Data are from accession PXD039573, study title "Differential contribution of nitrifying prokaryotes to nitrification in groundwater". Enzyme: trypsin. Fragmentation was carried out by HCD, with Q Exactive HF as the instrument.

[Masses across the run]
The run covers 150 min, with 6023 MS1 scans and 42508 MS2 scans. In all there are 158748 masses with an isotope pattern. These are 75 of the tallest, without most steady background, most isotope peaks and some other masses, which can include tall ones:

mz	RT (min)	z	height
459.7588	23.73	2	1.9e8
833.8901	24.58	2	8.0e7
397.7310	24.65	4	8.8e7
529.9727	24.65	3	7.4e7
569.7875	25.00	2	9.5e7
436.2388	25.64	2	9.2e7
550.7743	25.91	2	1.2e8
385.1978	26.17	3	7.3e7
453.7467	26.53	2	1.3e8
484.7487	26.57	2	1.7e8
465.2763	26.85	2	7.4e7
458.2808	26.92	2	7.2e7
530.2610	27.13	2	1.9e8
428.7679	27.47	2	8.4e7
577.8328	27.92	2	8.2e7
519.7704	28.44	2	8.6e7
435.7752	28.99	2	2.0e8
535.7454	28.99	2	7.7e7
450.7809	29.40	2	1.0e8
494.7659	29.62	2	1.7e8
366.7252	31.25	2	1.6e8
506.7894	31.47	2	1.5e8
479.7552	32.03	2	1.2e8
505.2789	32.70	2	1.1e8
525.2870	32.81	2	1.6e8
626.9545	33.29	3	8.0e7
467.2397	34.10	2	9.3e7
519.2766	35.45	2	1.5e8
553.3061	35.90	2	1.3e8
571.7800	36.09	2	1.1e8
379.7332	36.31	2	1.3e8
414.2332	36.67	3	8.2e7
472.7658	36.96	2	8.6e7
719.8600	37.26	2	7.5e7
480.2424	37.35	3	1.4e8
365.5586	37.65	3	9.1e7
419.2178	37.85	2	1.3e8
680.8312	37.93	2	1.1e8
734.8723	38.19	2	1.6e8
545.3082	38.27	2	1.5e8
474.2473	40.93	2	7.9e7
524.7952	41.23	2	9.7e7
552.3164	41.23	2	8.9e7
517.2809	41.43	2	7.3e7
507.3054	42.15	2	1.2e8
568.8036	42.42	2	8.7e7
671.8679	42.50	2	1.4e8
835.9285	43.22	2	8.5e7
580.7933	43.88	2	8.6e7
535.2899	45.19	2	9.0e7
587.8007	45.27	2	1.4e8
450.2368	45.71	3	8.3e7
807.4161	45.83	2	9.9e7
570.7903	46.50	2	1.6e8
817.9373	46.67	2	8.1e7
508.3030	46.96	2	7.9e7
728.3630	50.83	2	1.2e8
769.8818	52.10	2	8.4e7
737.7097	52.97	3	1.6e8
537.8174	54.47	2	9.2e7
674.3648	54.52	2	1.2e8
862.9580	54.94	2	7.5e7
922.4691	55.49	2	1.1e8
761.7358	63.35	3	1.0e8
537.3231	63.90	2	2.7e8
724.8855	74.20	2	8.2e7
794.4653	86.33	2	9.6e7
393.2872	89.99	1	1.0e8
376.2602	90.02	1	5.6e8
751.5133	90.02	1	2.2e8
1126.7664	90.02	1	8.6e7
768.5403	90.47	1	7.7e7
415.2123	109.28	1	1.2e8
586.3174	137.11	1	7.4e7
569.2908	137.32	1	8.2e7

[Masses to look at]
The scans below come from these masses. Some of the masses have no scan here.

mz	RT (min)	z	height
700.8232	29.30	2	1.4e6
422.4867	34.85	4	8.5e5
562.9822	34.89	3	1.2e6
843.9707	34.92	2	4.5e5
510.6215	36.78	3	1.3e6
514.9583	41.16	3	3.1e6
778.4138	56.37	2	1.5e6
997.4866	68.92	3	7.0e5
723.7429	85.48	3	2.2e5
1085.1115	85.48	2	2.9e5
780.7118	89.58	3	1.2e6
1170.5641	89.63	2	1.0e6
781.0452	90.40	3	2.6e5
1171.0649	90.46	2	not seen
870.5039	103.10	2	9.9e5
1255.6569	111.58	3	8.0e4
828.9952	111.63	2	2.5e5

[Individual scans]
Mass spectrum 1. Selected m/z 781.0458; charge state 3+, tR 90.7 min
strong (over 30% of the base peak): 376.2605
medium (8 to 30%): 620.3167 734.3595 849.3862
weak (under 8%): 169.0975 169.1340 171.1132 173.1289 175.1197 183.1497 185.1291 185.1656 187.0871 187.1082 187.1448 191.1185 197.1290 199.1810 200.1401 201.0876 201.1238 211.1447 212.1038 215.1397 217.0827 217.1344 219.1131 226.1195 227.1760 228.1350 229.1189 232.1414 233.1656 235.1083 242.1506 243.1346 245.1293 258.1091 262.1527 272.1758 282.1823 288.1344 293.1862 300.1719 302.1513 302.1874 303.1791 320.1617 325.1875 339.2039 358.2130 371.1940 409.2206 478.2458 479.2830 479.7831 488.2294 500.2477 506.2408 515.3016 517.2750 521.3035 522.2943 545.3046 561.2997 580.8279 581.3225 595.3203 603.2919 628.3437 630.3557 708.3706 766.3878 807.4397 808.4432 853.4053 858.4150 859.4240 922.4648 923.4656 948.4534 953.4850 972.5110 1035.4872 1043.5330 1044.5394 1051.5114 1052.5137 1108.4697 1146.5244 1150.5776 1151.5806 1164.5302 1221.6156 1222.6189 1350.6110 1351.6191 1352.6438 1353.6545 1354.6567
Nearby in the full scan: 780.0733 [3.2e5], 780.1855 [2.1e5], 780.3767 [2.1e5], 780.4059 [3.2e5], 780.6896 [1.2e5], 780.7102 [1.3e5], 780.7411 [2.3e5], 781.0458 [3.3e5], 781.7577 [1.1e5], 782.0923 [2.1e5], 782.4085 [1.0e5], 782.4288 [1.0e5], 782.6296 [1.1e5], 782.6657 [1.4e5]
Peak identities: 175.1197 y1 +R | 262.1527 y2 +S | 409.2206 y3 +F | 620.3167 y5 +PN | 734.3595 y6 +N | 849.3862 y7 +D | 948.4534 y8 +V | 1035.4872 y9 +S | 1164.5302 y10 +E | 1350.6110 y11 +W | 219.1131 b2 +FA | 320.1617 b3 +T | 506.2408 b4 +W | 603.2919 y5-NH3 | 1146.5244 y10-H2O | 302.1513 b3-H2O | 488.2294 b4-H2O | 858.4150 b8-H2O | 191.1185 a2 | 478.2458 a4 | 242.1506 internal IGA | 258.1091 internal GAE | 371.1940 internal IGAE | 500.2477 internal AELW | 859.4240 b8-H2O 13C | 1351.6191 y11 13C
Best candidate: FATWIGAELWESVDNPNFSR at M+2
Confidence in the match: near certain
Close rivals: none in contention

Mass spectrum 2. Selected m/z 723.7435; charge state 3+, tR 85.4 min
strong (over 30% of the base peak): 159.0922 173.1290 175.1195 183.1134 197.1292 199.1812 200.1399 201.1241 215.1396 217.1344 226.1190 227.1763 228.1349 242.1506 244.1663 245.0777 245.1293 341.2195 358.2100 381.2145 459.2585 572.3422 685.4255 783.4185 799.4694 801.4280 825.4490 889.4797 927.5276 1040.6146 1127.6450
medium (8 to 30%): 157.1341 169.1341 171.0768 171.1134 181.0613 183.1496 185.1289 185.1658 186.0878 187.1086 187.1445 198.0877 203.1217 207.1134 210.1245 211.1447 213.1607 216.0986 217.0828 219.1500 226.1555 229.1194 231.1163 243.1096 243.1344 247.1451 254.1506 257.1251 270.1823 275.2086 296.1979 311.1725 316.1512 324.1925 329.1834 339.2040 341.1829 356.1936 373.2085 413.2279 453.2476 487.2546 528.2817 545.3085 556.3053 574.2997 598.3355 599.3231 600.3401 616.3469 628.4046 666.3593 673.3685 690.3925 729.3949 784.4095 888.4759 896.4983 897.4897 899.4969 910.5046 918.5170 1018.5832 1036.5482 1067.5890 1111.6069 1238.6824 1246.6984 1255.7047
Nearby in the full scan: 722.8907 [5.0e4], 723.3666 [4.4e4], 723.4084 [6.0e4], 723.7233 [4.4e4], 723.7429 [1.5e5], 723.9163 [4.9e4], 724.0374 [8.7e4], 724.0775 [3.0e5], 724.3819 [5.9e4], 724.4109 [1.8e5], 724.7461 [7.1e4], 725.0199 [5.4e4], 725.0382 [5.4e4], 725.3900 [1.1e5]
Peak identities: 244.1663 y2 +PK | 358.2100 y3 +N | 459.2585 y4 +T | 572.3422 y5 +L | 685.4255 y6 +I | 799.4694 y7 +N | 927.5276 y8 +Q | 1040.6146 y9 +L | 1127.6450 y10 +S | 1255.7047 y11 +Q | 228.1349 b2 +QV | 341.2195 b3 +I | 545.3085 b5 +GF | 616.3469 b6 +A | 673.3685 b7 +G | 801.4280 b8 +Q | 226.1555 y2-H2O | 341.1829 y3-NH3 | 910.5046 y8-NH3 | 1238.6824 y11-NH3 | 210.1245 b2-H2O | 324.1925 b3-NH3 | 381.2145 b4-NH3 | 528.2817 b5-NH3 | 598.3355 b6-H2O | 599.3231 b6-NH3 | 783.4185 b8-H2O | 896.4983 b9-H2O | 897.4897 b9-NH3 | 200.1399 a2 | 171.1134 internal IG | 173.1290 internal SL-CO | 183.1134 internal SL-H2O | 185.1658 internal VI-CO | 186.0878 internal GQ | 187.1445 internal LT-CO | 197.1292 internal LT-H2O | 198.0877 internal QS-H2O | 199.1812 internal IL-CO | 201.1241 internal SL | 213.1607 internal VI | 215.1396 internal LT | 216.0986 internal QS | 227.1763 internal IL | 242.1506 internal QL | 243.1096 internal QN | 257.1251 internal AGQ | 270.1823 internal VIG | 311.1725 internal LQS-H2O | 329.1834 internal LQS | 356.1936 internal LQN
Best candidate: QVIGFAGQLQSLQNILTNPK
Confidence in the match: near certain
Close rivals: none in contention

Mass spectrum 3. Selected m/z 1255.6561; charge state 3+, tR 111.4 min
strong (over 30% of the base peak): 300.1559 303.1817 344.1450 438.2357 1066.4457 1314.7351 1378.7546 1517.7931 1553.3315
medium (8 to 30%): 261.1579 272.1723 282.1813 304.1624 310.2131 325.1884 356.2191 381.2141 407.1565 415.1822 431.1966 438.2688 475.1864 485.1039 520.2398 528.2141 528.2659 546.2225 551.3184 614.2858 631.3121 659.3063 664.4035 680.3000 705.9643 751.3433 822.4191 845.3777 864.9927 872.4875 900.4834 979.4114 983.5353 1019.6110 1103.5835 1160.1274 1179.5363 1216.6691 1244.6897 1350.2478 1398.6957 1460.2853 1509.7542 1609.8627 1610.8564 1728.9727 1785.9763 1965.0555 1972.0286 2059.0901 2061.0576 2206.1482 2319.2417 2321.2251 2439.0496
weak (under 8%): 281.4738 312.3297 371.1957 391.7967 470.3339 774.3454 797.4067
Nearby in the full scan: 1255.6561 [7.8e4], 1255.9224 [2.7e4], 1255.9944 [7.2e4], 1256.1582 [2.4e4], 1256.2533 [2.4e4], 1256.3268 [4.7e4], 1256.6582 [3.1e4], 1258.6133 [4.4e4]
Peak identities: 381.2141 y3 +YAK | 438.2357 y4 +G | 551.3184 y5 +I | 664.4035 y6 +L | 1019.6110 y9 +LLE | 1728.9727 y15 | 864.9927 y15²⁺ | 2059.0901 y19 | 2206.1482 y20 +F | 1103.5835 y20²⁺ | 2319.2417 y21 +L | 1160.1274 y21²⁺ | 1216.6691 y22²⁺ +I | 1314.7351 y24²⁺ +PV | 1350.2478 y25²⁺ +A | 1378.7546 y26²⁺ +G | 1460.2853 y27²⁺ +Y | 1517.7931 y28²⁺ +N(+0.98) | 1553.3315 y29²⁺ +A | 1609.8627 y30²⁺ +I | 431.1966 b4 | 546.2225 b5 +D | 659.3063 b6 +I | 845.3777 b8 +AN(+0.98) | 528.2141 b5-H2O | 631.3121 a6 | 261.1579 internal LF | 300.1559 internal DIA | 310.2131 internal PVI | 325.1884 internal GAPV | 344.1450 internal LDD | 356.2191 internal LLE | 407.1565 internal AN(+0.98)YG | 415.1822 internal DDIA | 475.1864 internal MLDD
Best candidate: AMLDDIAN(+0.98)YGAPVILFSGGEPLMRPDLLELIGYAK at M+1
Confidence in the match: very likely
Close rivals: none in contention

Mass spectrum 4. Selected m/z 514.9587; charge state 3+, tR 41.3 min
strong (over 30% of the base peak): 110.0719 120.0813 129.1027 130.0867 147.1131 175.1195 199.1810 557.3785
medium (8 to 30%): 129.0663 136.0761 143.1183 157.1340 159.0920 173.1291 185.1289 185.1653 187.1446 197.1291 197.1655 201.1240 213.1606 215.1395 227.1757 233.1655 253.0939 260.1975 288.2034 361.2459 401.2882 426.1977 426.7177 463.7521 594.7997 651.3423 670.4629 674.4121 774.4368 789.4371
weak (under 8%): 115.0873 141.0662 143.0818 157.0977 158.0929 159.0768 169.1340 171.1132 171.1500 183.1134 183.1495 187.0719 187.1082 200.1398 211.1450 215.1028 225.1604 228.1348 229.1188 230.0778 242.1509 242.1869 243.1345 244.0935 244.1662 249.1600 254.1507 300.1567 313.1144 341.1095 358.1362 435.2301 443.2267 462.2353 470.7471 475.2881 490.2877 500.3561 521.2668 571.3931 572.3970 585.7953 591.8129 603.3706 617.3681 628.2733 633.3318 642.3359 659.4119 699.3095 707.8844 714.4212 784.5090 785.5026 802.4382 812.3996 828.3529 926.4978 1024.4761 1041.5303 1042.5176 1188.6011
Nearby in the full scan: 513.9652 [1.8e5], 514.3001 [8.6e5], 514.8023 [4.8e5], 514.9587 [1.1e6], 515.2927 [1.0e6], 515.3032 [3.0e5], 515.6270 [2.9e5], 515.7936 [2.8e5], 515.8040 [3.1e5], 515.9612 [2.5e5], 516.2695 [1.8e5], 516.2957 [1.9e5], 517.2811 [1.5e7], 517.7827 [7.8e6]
Peak identities: none made
Best candidate: none found

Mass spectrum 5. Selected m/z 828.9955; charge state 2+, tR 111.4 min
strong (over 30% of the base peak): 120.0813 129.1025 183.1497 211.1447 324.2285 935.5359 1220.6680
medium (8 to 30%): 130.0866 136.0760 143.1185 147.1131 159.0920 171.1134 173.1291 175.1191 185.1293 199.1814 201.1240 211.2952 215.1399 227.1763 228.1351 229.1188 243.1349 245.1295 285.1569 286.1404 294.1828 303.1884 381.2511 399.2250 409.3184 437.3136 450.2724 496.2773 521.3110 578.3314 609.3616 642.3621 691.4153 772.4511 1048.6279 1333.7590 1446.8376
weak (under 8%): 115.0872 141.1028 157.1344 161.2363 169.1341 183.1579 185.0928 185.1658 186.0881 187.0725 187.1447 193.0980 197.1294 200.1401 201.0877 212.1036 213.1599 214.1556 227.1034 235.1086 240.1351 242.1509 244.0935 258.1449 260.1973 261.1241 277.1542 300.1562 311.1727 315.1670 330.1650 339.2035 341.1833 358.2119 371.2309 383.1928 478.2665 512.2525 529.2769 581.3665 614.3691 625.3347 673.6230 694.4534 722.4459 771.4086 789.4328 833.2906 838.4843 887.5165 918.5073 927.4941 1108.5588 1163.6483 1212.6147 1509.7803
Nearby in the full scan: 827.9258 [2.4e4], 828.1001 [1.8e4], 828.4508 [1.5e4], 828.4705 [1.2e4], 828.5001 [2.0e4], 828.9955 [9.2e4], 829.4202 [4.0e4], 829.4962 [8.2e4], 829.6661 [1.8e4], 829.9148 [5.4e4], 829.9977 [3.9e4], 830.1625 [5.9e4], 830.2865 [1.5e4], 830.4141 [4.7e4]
Peak identities: 147.1131 y1 +K | 294.1828 y2 +F | 521.3110 y4 +NL | 578.3314 y5 +G | 691.4153 y6 +L | 838.4843 y7 +F | 935.5359 y8 +P | 1048.6279 y9 +I | 1163.6483 y10 +D | 1220.6680 y11 +G | 1333.7590 y12 +L | 1446.8376 y13 +I | 772.4511 y14²⁺ +P | 211.1447 b2 +IP | 324.2285 b3 +I | 437.3136 b4 +L | 609.3616 b6 +GD | 722.4459 b7 +I | 129.1025 y1-H2O | 130.0866 y1-NH3 | 277.1542 y2-NH3 | 918.5073 y8-NH3 | 183.1497 a2 | 409.3184 a4 | 581.3665 a6 | 694.4534 a7 | 143.1185 internal LG-CO | 171.1134 internal LG | 199.1814 internal IL-CO | 200.1401 internal NL-CO | 201.1240 internal DI-CO | 227.1763 internal IL | 228.1351 internal NL | 229.1188 internal DI | 245.1295 internal PF | 285.1569 internal LGN | 286.1404 internal LGD | 358.2119 internal IPF | 381.2511 internal PILG | 383.1928 internal GDIP | 399.2250 internal ILGD | 496.2773 internal PILGD | 529.2769 internal PFLGN | 642.3621 internal PFLGNL | 120.0813 F immonium
Best candidate: IPILGDIPFLGNLFK
Confidence in the match: near certain
Close rivals: none in contention

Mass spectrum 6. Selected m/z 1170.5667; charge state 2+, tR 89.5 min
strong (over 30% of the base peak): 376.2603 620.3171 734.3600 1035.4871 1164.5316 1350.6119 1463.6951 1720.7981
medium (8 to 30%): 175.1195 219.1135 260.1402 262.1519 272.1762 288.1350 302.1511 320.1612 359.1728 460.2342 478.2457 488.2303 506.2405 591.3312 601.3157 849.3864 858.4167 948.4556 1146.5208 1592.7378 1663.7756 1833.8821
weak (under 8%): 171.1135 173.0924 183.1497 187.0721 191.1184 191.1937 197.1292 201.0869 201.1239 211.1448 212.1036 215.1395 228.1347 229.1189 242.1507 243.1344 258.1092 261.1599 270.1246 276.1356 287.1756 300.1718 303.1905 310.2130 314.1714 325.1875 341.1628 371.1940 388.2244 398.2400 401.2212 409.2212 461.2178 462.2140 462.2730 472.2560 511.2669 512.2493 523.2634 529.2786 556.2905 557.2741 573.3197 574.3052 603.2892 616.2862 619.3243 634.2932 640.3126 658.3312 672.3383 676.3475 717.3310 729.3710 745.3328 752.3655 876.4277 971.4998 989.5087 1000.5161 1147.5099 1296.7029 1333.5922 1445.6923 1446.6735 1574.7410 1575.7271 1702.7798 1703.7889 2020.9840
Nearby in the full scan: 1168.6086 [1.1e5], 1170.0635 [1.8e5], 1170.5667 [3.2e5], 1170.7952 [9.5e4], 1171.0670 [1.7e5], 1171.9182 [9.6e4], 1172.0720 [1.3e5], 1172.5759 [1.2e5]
Peak identities: 175.1195 y1 +R | 262.1519 y2 +S | 409.2212 y3 +F | 523.2634 y4 +N | 620.3171 y5 +P | 734.3600 y6 +N | 849.3864 y7 +D | 948.4556 y8 +V | 1035.4871 y9 +S | 1164.5316 y10 +E | 1350.6119 y11 +W | 1463.6951 y12 +L | 1592.7378 y13 +E | 1663.7756 y14 +A | 1720.7981 y15 +G | 1833.8821 y16 +I | 219.1135 b2 +FA | 320.1612 b3 +T | 506.2405 b4 +W | 619.3243 b5 +I | 676.3475 b6 +G | 876.4277 b8 +AE | 989.5087 b9 +L | 603.2892 y5-NH3 | 717.3310 y6-NH3 | 1146.5208 y10-H2O | 1147.5099 y10-NH3 | 1333.5922 y11-NH3 | 1445.6923 y12-H2O | 1446.6735 y12-NH3 | 1574.7410 y13-H2O | 302.1511 b3-H2O | 488.2303 b4-H2O | 601.3157 b5-H2O | 658.3312 b6-H2O | 729.3710 b7-H2O | 858.4167 b8-H2O | 971.4998 b9-H2O | 1702.7798 b15-NH3 | 191.1184 a2 | 478.2457 a4 | 591.3312 a5 | 171.1135 internal IG | 173.0924 internal AT | 201.0869 internal AE | 212.1036 internal NP | 215.1395 internal EL-CO | 242.1507 internal IGA | 243.1344 internal EL | 258.1092 internal GAE | 260.1402 internal TW-CO | 270.1246 internal TW-H2O | 272.1762 internal WI-CO | 288.1350 internal TW | 300.1718 internal WI | 314.1714 internal AEL | 341.1628 internal ATW-H2O | 359.1728 internal ATW | 371.1940 internal IGAE | 401.2212 internal TWI | 472.2560 internal ATWI | 1703.7889 b15-NH3 13C
Best candidate: FATWIGAELWESVDNPNFSR at M+1
Confidence in the match: near certain
Close rivals: none in contention

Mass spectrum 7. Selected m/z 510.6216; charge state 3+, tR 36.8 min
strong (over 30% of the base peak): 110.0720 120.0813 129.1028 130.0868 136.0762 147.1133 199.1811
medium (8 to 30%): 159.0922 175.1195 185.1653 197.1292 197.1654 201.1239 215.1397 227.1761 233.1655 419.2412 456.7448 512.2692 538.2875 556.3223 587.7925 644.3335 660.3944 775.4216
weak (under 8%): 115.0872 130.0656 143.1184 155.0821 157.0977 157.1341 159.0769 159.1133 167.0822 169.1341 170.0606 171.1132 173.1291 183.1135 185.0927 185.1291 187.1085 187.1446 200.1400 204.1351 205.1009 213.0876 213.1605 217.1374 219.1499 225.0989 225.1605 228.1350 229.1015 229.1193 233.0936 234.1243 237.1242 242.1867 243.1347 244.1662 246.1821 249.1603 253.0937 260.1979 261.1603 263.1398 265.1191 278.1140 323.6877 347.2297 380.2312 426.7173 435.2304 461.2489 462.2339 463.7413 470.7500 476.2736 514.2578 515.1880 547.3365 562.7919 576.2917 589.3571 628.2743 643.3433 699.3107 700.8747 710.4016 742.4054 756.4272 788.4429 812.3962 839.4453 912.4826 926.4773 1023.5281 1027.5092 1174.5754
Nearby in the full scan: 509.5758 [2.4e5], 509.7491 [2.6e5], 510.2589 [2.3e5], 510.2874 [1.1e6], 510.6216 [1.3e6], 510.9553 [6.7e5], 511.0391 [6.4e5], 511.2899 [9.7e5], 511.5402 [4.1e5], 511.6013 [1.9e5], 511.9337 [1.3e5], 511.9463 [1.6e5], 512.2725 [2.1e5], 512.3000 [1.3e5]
Peak identities: 147.1133 y1 +K | 246.1821 y2 +V | 347.2297 y3 +T | 476.2736 y4 +E | 589.3571 y5 +L | 660.3944 y6 +A | 775.4216 y7 +D | 912.4826 y8 +H | 456.7448 y8²⁺ | 1027.5092 y9 +D | 514.2578 y9²⁺ | 1174.5754 y10 +F | 587.7925 y10²⁺ | 644.3335 y11²⁺ +I | 700.8747 y12²⁺ +I | 242.1867 b2 +KI | 435.2304 b7²⁺ | 470.7500 b8²⁺ +A | 129.1028 y1-H2O | 130.0868 y1-NH3 | 225.1605 b2-NH3 | 169.1341 b3-H2O²⁺ | 426.7173 b7-NH3²⁺ | 462.2339 b8-NH3²⁺ | 515.1880 internal FDHD | 110.0720 H immonium | 120.0813 F immonium
Best candidate: KIIFDHDALETVK at M+1
Confidence in the match: near certain
Close rivals: none in contention

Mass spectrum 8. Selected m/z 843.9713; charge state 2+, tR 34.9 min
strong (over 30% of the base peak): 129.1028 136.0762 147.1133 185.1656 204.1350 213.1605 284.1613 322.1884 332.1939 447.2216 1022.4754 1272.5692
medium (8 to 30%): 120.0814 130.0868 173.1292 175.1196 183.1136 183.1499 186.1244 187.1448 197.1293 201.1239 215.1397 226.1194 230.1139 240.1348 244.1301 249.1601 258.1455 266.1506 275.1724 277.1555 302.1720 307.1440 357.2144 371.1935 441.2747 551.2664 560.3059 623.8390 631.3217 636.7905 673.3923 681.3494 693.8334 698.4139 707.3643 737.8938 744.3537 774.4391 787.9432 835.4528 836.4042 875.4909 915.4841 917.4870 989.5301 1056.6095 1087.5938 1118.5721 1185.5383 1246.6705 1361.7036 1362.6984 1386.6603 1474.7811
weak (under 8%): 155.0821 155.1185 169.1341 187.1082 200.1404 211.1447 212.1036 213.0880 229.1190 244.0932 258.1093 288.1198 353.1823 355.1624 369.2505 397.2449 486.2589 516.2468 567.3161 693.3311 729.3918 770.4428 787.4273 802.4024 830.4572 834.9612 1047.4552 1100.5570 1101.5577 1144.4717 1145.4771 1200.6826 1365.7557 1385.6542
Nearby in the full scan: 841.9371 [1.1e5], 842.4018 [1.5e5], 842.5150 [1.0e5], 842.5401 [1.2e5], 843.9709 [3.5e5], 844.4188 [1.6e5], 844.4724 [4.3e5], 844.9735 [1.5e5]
Peak identities: 175.1196 y1 +R | 322.1884 y2 +F | 631.3217 y5 +PPD | 830.4572 y7 +AK | 917.4870 y8 +S | 1087.5938 y10 +GI | 1200.6826 y11 +L | 258.1455 b2 +KE | 770.4428 b7 | 1056.6095 b10 +SAK | 240.1348 b2-H2O | 834.9612 precursor-H2O²⁺ | 835.4528 precursor-NH3²⁺ | 120.0814 F immonium
Best candidate: KETQLGISAKPPDFR
Confidence in the match: very likely
Close rivals: none in contention

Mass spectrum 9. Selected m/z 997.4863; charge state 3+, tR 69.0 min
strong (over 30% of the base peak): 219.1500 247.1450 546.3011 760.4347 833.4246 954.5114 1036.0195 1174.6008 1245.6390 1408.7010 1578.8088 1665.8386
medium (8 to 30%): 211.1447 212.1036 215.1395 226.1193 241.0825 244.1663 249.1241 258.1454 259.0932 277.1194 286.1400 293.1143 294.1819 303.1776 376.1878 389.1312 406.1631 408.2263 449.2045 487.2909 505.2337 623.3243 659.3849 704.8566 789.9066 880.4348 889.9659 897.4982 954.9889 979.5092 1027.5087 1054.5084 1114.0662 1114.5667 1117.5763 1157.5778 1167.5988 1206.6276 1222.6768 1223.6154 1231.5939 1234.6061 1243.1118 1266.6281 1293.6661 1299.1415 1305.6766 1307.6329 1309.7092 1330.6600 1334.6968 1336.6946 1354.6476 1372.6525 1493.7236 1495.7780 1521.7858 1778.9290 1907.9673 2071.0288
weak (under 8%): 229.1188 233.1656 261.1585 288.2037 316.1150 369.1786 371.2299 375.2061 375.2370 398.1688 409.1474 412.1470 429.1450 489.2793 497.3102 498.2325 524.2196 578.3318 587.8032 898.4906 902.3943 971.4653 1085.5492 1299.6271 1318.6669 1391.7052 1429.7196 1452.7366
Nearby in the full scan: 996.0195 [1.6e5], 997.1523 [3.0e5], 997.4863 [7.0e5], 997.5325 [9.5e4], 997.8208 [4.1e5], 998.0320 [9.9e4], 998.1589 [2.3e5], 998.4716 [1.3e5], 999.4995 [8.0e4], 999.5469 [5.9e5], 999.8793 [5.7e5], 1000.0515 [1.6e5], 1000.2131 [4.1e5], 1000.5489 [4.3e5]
Peak identities: 288.2037 y2 +LR | 375.2370 y3 +S | 489.2793 y4 +N | 546.3011 y5 +G | 659.3849 y6 +L | 760.4347 y7 +T | 897.4982 y8 +H | 954.5114 y9 +G | 1117.5763 y10 +Y | 1174.6008 y11 +G | 587.8032 y11²⁺ | 1245.6390 y12 +A | 623.3243 y12²⁺ | 1408.7010 y13 +Y | 704.8566 y13²⁺ | 1521.7858 y14 +L | 1578.8088 y15 +G | 789.9066 y15²⁺ | 1665.8386 y16 +S | 833.4246 y16²⁺ | 1778.9290 y17 +I | 889.9659 y17²⁺ | 1907.9673 y18 +E | 2071.0288 y19 +Y | 1036.0195 y19²⁺ | 1085.5492 y20²⁺ +V | 1114.0662 y21²⁺ +G | 1157.5778 y22²⁺ +S | 1243.1118 y24²⁺ +GN | 1307.6329 y25²⁺ +E | 247.1450 b2 +VF | 376.1878 b3 +E | 505.2337 b4 +E | 1027.5087 y19-NH3²⁺ | 1234.6061 y24-NH3²⁺ | 902.3943 b9-NH3 | 219.1500 a2 | 215.1395 internal TL | 241.0825 internal EE-H2O | 249.1241 internal FE-CO | 258.1454 internal ISG | 259.0932 internal EE | 277.1194 internal FE | 293.1143 internal YE | 316.1150 internal EEG | 371.2299 internal ISGL | 406.1631 internal FEE | 449.2045 internal GVYE | 1114.5667 y21²⁺ 13C
Best candidate: VFEEGNSGVYEISGLYAGYGHTLGNSLR at M+1
Confidence in the match: near certain
Close rivals: none in contention

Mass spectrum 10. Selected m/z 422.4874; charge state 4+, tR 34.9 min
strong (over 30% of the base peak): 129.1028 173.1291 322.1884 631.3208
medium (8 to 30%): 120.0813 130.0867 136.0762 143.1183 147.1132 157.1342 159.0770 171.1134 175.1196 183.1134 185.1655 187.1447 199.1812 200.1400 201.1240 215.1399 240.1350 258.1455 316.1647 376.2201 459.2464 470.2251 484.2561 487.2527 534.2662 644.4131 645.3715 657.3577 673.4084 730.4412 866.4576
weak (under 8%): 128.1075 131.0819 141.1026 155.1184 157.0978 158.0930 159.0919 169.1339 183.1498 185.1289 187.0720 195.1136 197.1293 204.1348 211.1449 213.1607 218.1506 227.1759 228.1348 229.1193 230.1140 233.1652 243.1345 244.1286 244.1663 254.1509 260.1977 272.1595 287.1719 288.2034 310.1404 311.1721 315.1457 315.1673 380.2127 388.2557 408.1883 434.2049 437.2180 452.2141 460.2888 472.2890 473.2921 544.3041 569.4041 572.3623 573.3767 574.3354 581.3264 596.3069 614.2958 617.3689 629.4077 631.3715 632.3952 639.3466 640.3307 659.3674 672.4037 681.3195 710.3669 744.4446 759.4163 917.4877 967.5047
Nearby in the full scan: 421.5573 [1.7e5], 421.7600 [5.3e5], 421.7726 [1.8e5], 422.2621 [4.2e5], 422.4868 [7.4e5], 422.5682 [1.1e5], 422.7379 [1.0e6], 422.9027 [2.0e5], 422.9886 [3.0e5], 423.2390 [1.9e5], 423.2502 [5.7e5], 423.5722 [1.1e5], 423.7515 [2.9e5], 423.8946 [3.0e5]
The same neutral mass as scan 8, at another charge and at about the same time. Shared peaks include that scan's b2, y1, y2, y5 and y8.
Peak identities: 175.1196 y1 +R | 322.1884 y2 +F | 437.2180 y3 +D | 534.2662 y4 +P | 631.3208 y5 +P | 316.1647 y5²⁺ | 759.4163 y6 +K | 380.2127 y6²⁺ | 917.4877 y8 +SA | 459.2464 y8²⁺ | 544.3041 y10²⁺ +GI | 258.1455 b2 +KE | 487.2527 b4 +TQ | 244.1286 b4²⁺ | 657.3577 b6 +LG | 158.0930 y1-NH3 | 614.2958 y5-NH3 | 240.1350 b2-H2O | 470.2251 b4-NH3 | 639.3466 b6-H2O | 640.3307 b6-NH3 | 254.1509 internal ISA-H2O | 272.1595 internal ISA | 287.1719 internal SAK | 310.1404 internal PPD | 120.0813 F immonium
Best candidate: KETQLGISAKPPDFR
Confidence in the match: near certain
Close rivals: none in contention

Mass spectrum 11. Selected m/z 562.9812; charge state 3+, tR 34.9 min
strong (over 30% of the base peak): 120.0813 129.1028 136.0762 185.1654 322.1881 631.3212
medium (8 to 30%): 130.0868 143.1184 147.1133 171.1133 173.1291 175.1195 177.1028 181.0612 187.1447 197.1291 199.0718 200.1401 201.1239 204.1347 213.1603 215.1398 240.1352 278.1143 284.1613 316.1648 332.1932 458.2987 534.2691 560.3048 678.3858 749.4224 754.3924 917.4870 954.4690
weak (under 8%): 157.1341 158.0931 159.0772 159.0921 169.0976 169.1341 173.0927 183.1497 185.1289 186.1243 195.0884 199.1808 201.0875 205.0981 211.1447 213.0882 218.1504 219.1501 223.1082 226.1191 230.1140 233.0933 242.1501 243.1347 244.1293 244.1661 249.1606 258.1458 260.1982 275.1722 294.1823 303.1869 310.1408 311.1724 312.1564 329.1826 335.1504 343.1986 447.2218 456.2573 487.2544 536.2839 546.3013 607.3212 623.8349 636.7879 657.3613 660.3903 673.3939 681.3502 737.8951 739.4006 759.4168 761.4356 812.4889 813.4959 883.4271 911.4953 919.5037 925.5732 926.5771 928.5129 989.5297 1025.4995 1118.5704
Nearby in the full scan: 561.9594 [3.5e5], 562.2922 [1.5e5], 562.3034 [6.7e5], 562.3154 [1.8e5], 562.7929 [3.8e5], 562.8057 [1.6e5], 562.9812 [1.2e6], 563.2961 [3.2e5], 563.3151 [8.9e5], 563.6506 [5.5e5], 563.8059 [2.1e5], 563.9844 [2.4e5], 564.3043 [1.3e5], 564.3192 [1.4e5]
Same neutral mass as scan 10, in a different charge state and at about the same time. Recurring here: that scan's b6, y1, y2, y4, y5, y5²⁺, y6 and y8.
Peak identities: 175.1195 y1 +R | 322.1881 y2 +F | 534.2691 y4 +PD | 631.3212 y5 +P | 316.1648 y5²⁺ | 759.4168 y6 +K | 917.4870 y8 +SA | 258.1458 b2 +KE | 487.2544 b4 +TQ | 244.1293 b4²⁺ | 657.3613 b6 +LG | 329.1826 b6²⁺ | 928.5129 b9 +ISA | 158.0931 y1-NH3 | 240.1352 b2-H2O | 310.1408 internal PPD | 343.1986 internal TQL | 120.0813 F immonium
Best candidate: KETQLGISAKPPDFR
Confidence in the match: near certain
Close rivals: none in contention

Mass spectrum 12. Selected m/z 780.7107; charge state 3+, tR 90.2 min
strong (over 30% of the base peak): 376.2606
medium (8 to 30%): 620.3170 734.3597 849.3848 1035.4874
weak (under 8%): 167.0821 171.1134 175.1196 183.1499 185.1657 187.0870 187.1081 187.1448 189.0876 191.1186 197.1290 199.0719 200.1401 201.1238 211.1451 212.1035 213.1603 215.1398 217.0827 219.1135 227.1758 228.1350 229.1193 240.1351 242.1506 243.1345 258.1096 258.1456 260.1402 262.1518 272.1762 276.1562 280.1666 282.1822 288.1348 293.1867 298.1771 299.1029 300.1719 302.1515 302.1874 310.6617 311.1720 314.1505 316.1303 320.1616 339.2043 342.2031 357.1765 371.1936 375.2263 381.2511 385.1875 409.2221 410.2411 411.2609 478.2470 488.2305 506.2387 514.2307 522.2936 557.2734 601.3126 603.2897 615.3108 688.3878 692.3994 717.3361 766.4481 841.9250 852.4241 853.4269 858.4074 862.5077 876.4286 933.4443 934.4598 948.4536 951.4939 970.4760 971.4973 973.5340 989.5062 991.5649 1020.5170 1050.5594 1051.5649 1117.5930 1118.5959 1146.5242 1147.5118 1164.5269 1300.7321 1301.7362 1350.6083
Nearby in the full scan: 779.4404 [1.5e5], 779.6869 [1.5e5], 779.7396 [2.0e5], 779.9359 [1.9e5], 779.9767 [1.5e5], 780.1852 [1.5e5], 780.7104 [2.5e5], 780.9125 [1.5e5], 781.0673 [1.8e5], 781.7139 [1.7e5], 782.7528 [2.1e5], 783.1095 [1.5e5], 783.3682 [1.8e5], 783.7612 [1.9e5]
Peak identities: 175.1196 y1 +R | 262.1518 y2 +S | 409.2221 y3 +F | 620.3170 y5 +PN | 310.6617 y5²⁺ | 734.3597 y6 +N | 849.3848 y7 +D | 948.4536 y8 +V | 1035.4874 y9 +S | 1164.5269 y10 +E | 1350.6083 y11 +W | 219.1135 b2 +FA | 320.1616 b3 +T | 506.2387 b4 +W | 876.4286 b8 | 989.5062 b9 +L | 603.2897 y5-NH3 | 717.3361 y6-NH3 | 1146.5242 y10-H2O | 1147.5118 y10-NH3 | 302.1515 b3-H2O | 488.2305 b4-H2O | 601.3126 b5-H2O | 858.4074 b8-H2O | 971.4973 b9-H2O | 191.1186 a2 | 478.2470 a4 | 242.1506 internal IGA | 258.1096 internal GAE | 371.1936 internal IGAE
Best candidate: FATWIGAELWESVDNPNFSR at M+1
Confidence in the match: near certain
Close rivals: none in contention

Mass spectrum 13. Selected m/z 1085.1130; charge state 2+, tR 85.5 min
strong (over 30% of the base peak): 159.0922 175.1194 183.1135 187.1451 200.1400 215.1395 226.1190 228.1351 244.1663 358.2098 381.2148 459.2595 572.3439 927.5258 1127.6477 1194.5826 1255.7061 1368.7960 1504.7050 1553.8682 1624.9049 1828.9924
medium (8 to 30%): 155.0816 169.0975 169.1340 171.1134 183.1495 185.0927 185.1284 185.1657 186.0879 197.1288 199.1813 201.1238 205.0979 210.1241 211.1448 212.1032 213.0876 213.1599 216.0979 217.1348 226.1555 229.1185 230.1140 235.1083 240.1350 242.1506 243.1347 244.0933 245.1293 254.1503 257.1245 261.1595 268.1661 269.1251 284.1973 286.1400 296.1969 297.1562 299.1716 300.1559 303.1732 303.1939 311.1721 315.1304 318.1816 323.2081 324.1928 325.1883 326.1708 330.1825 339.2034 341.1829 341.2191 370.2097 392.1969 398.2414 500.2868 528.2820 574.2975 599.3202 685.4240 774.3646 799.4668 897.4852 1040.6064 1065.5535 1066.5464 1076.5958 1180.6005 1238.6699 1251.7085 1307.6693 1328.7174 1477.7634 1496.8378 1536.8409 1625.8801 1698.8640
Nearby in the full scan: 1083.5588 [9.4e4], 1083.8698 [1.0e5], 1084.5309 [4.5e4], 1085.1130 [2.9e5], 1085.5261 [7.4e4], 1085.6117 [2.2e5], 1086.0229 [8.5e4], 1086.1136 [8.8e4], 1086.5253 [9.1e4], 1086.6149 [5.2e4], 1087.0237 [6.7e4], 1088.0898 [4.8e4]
The same neutral mass as scan 2, at another charge and at about the same time. Shared peaks include scan 2's y4, y5, y6, y7, y8, y9, y10 and y11.
Peak identities: 244.1663 y2 +PK | 358.2098 y3 +N | 459.2595 y4 +T | 572.3439 y5 +L | 685.4240 y6 +I | 799.4668 y7 +N | 927.5258 y8 +Q | 1040.6064 y9 +L | 1127.6477 y10 +S | 1255.7061 y11 +Q | 1368.7960 y12 +L | 1496.8378 y13 +Q | 1553.8682 y14 +G | 1624.9049 y15 +A | 1828.9924 y17 +GF | 228.1351 b2 +QV | 341.2191 b3 +I | 398.2414 b4 +G | 226.1555 y2-H2O | 341.1829 y3-NH3 | 1238.6699 y11-NH3 | 1536.8409 y14-NH3 | 210.1241 b2-H2O | 323.2081 b3-H2O | 324.1928 b3-NH3 | 381.2148 b4-NH3 | 528.2820 b5-NH3 | 599.3202 b6-NH3 | 897.4852 b9-NH3 | 200.1400 a2 | 1076.5958 precursor-NH3²⁺ | 171.1134 internal IG | 183.1135 internal SL-H2O | 185.1657 internal VI-CO | 186.0879 internal GQ | 187.1451 internal LT-CO | 197.1288 internal LT-H2O | 201.1238 internal SL | 205.0979 internal GF | 212.1032 internal NP | 213.1599 internal VI | 215.1395 internal LT | 216.0979 internal QS | 242.1506 internal QL | 257.1245 internal AGQ | 299.1716 internal GQL | 318.1816 internal IGF | 370.2097 internal QLQ
Best candidate: QVIGFAGQLQSLQNILTNPK
Confidence in the match: near certain
Close rivals: none in contention

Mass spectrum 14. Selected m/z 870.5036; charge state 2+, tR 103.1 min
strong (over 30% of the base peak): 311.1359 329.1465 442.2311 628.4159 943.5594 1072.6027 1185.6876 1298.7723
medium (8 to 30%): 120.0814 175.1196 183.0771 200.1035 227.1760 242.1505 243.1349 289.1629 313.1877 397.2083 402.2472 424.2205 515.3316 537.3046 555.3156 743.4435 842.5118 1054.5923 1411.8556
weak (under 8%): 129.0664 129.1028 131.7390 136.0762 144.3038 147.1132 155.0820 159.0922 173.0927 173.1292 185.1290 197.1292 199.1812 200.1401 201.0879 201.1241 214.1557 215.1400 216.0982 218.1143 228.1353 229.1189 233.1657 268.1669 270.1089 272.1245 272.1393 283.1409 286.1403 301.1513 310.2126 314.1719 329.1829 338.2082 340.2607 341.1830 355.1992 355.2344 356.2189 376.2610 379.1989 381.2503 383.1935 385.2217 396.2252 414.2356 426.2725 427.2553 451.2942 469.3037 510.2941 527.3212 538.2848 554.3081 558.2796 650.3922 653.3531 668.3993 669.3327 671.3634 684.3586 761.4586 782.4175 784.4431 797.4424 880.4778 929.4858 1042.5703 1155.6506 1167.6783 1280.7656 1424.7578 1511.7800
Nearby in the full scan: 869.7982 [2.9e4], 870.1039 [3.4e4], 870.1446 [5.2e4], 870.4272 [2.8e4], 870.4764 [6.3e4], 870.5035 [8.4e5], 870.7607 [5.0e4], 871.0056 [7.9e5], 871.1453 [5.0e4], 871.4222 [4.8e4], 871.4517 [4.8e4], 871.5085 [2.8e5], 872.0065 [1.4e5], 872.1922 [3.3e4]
Peak identities: none made
Best candidate: unidentified

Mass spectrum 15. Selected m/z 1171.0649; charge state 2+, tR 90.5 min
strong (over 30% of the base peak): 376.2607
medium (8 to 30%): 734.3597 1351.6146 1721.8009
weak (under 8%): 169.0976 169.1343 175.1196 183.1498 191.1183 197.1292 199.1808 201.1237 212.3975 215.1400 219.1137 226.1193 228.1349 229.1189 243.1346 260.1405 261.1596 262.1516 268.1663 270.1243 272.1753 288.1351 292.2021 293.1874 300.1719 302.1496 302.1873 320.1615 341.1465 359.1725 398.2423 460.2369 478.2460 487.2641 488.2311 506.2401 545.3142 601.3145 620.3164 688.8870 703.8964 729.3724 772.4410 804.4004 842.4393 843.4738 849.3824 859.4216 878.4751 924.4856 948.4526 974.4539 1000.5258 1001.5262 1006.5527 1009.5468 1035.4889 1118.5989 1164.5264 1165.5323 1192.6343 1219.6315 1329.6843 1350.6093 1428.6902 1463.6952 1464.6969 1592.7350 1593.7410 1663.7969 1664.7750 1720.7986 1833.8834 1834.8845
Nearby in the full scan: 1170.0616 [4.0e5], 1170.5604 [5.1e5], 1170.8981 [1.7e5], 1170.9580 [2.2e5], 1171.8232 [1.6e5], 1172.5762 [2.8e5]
Peak identities: 175.1196 y1 +R | 262.1516 y2 +S | 620.3164 y5 +PNF | 734.3597 y6 +N | 849.3824 y7 +D | 948.4526 y8 +V | 1035.4889 y9 +S | 1164.5264 y10 +E | 1350.6093 y11 +W | 1463.6952 y12 +L | 1592.7350 y13 +E | 1720.7986 y15 +GA | 1833.8834 y16 +I | 219.1137 b2 +FA | 320.1615 b3 +T | 506.2401 b4 +W | 302.1496 b3-H2O | 488.2311 b4-H2O | 601.3145 b5-H2O | 729.3724 b7-H2O | 191.1183 a2 | 478.2460 a4 | 359.1725 internal ATW | 1165.5323 y10 13C | 1351.6146 y11 13C | 1464.6969 y12 13C | 1593.7410 y13 13C | 1721.8009 y15 13C | 1834.8845 y16 13C
Best candidate: FATWIGAELWESVDNPNFSR at M+2
Confidence in the match: near certain
Close rivals: none in contention

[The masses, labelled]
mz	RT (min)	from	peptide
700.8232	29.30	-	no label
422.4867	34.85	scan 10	KETQLGISAKPPDFR
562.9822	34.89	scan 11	KETQLGISAKPPDFR
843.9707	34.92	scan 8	KETQLGISAKPPDFR
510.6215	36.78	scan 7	KIIFDHDALETVK at M+1
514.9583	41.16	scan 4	no label
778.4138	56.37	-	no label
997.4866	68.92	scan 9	VFEEGNSGVYEISGLYAGYGHTLGNSLR at M+1
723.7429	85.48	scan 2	QVIGFAGQLQSLQNILTNPK
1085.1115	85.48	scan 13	QVIGFAGQLQSLQNILTNPK
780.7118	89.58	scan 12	FATWIGAELWESVDNPNFSR at M+1
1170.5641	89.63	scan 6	FATWIGAELWESVDNPNFSR at M+1
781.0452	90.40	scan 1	FATWIGAELWESVDNPNFSR at M+2
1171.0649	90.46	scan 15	FATWIGAELWESVDNPNFSR at M+2
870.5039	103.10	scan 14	no label
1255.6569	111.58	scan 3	AMLDDIAN(+0.98)YGAPVILFSGGEPLMRPDLLELIGYAK at M+1
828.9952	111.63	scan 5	IPILGDIPFLGNLFK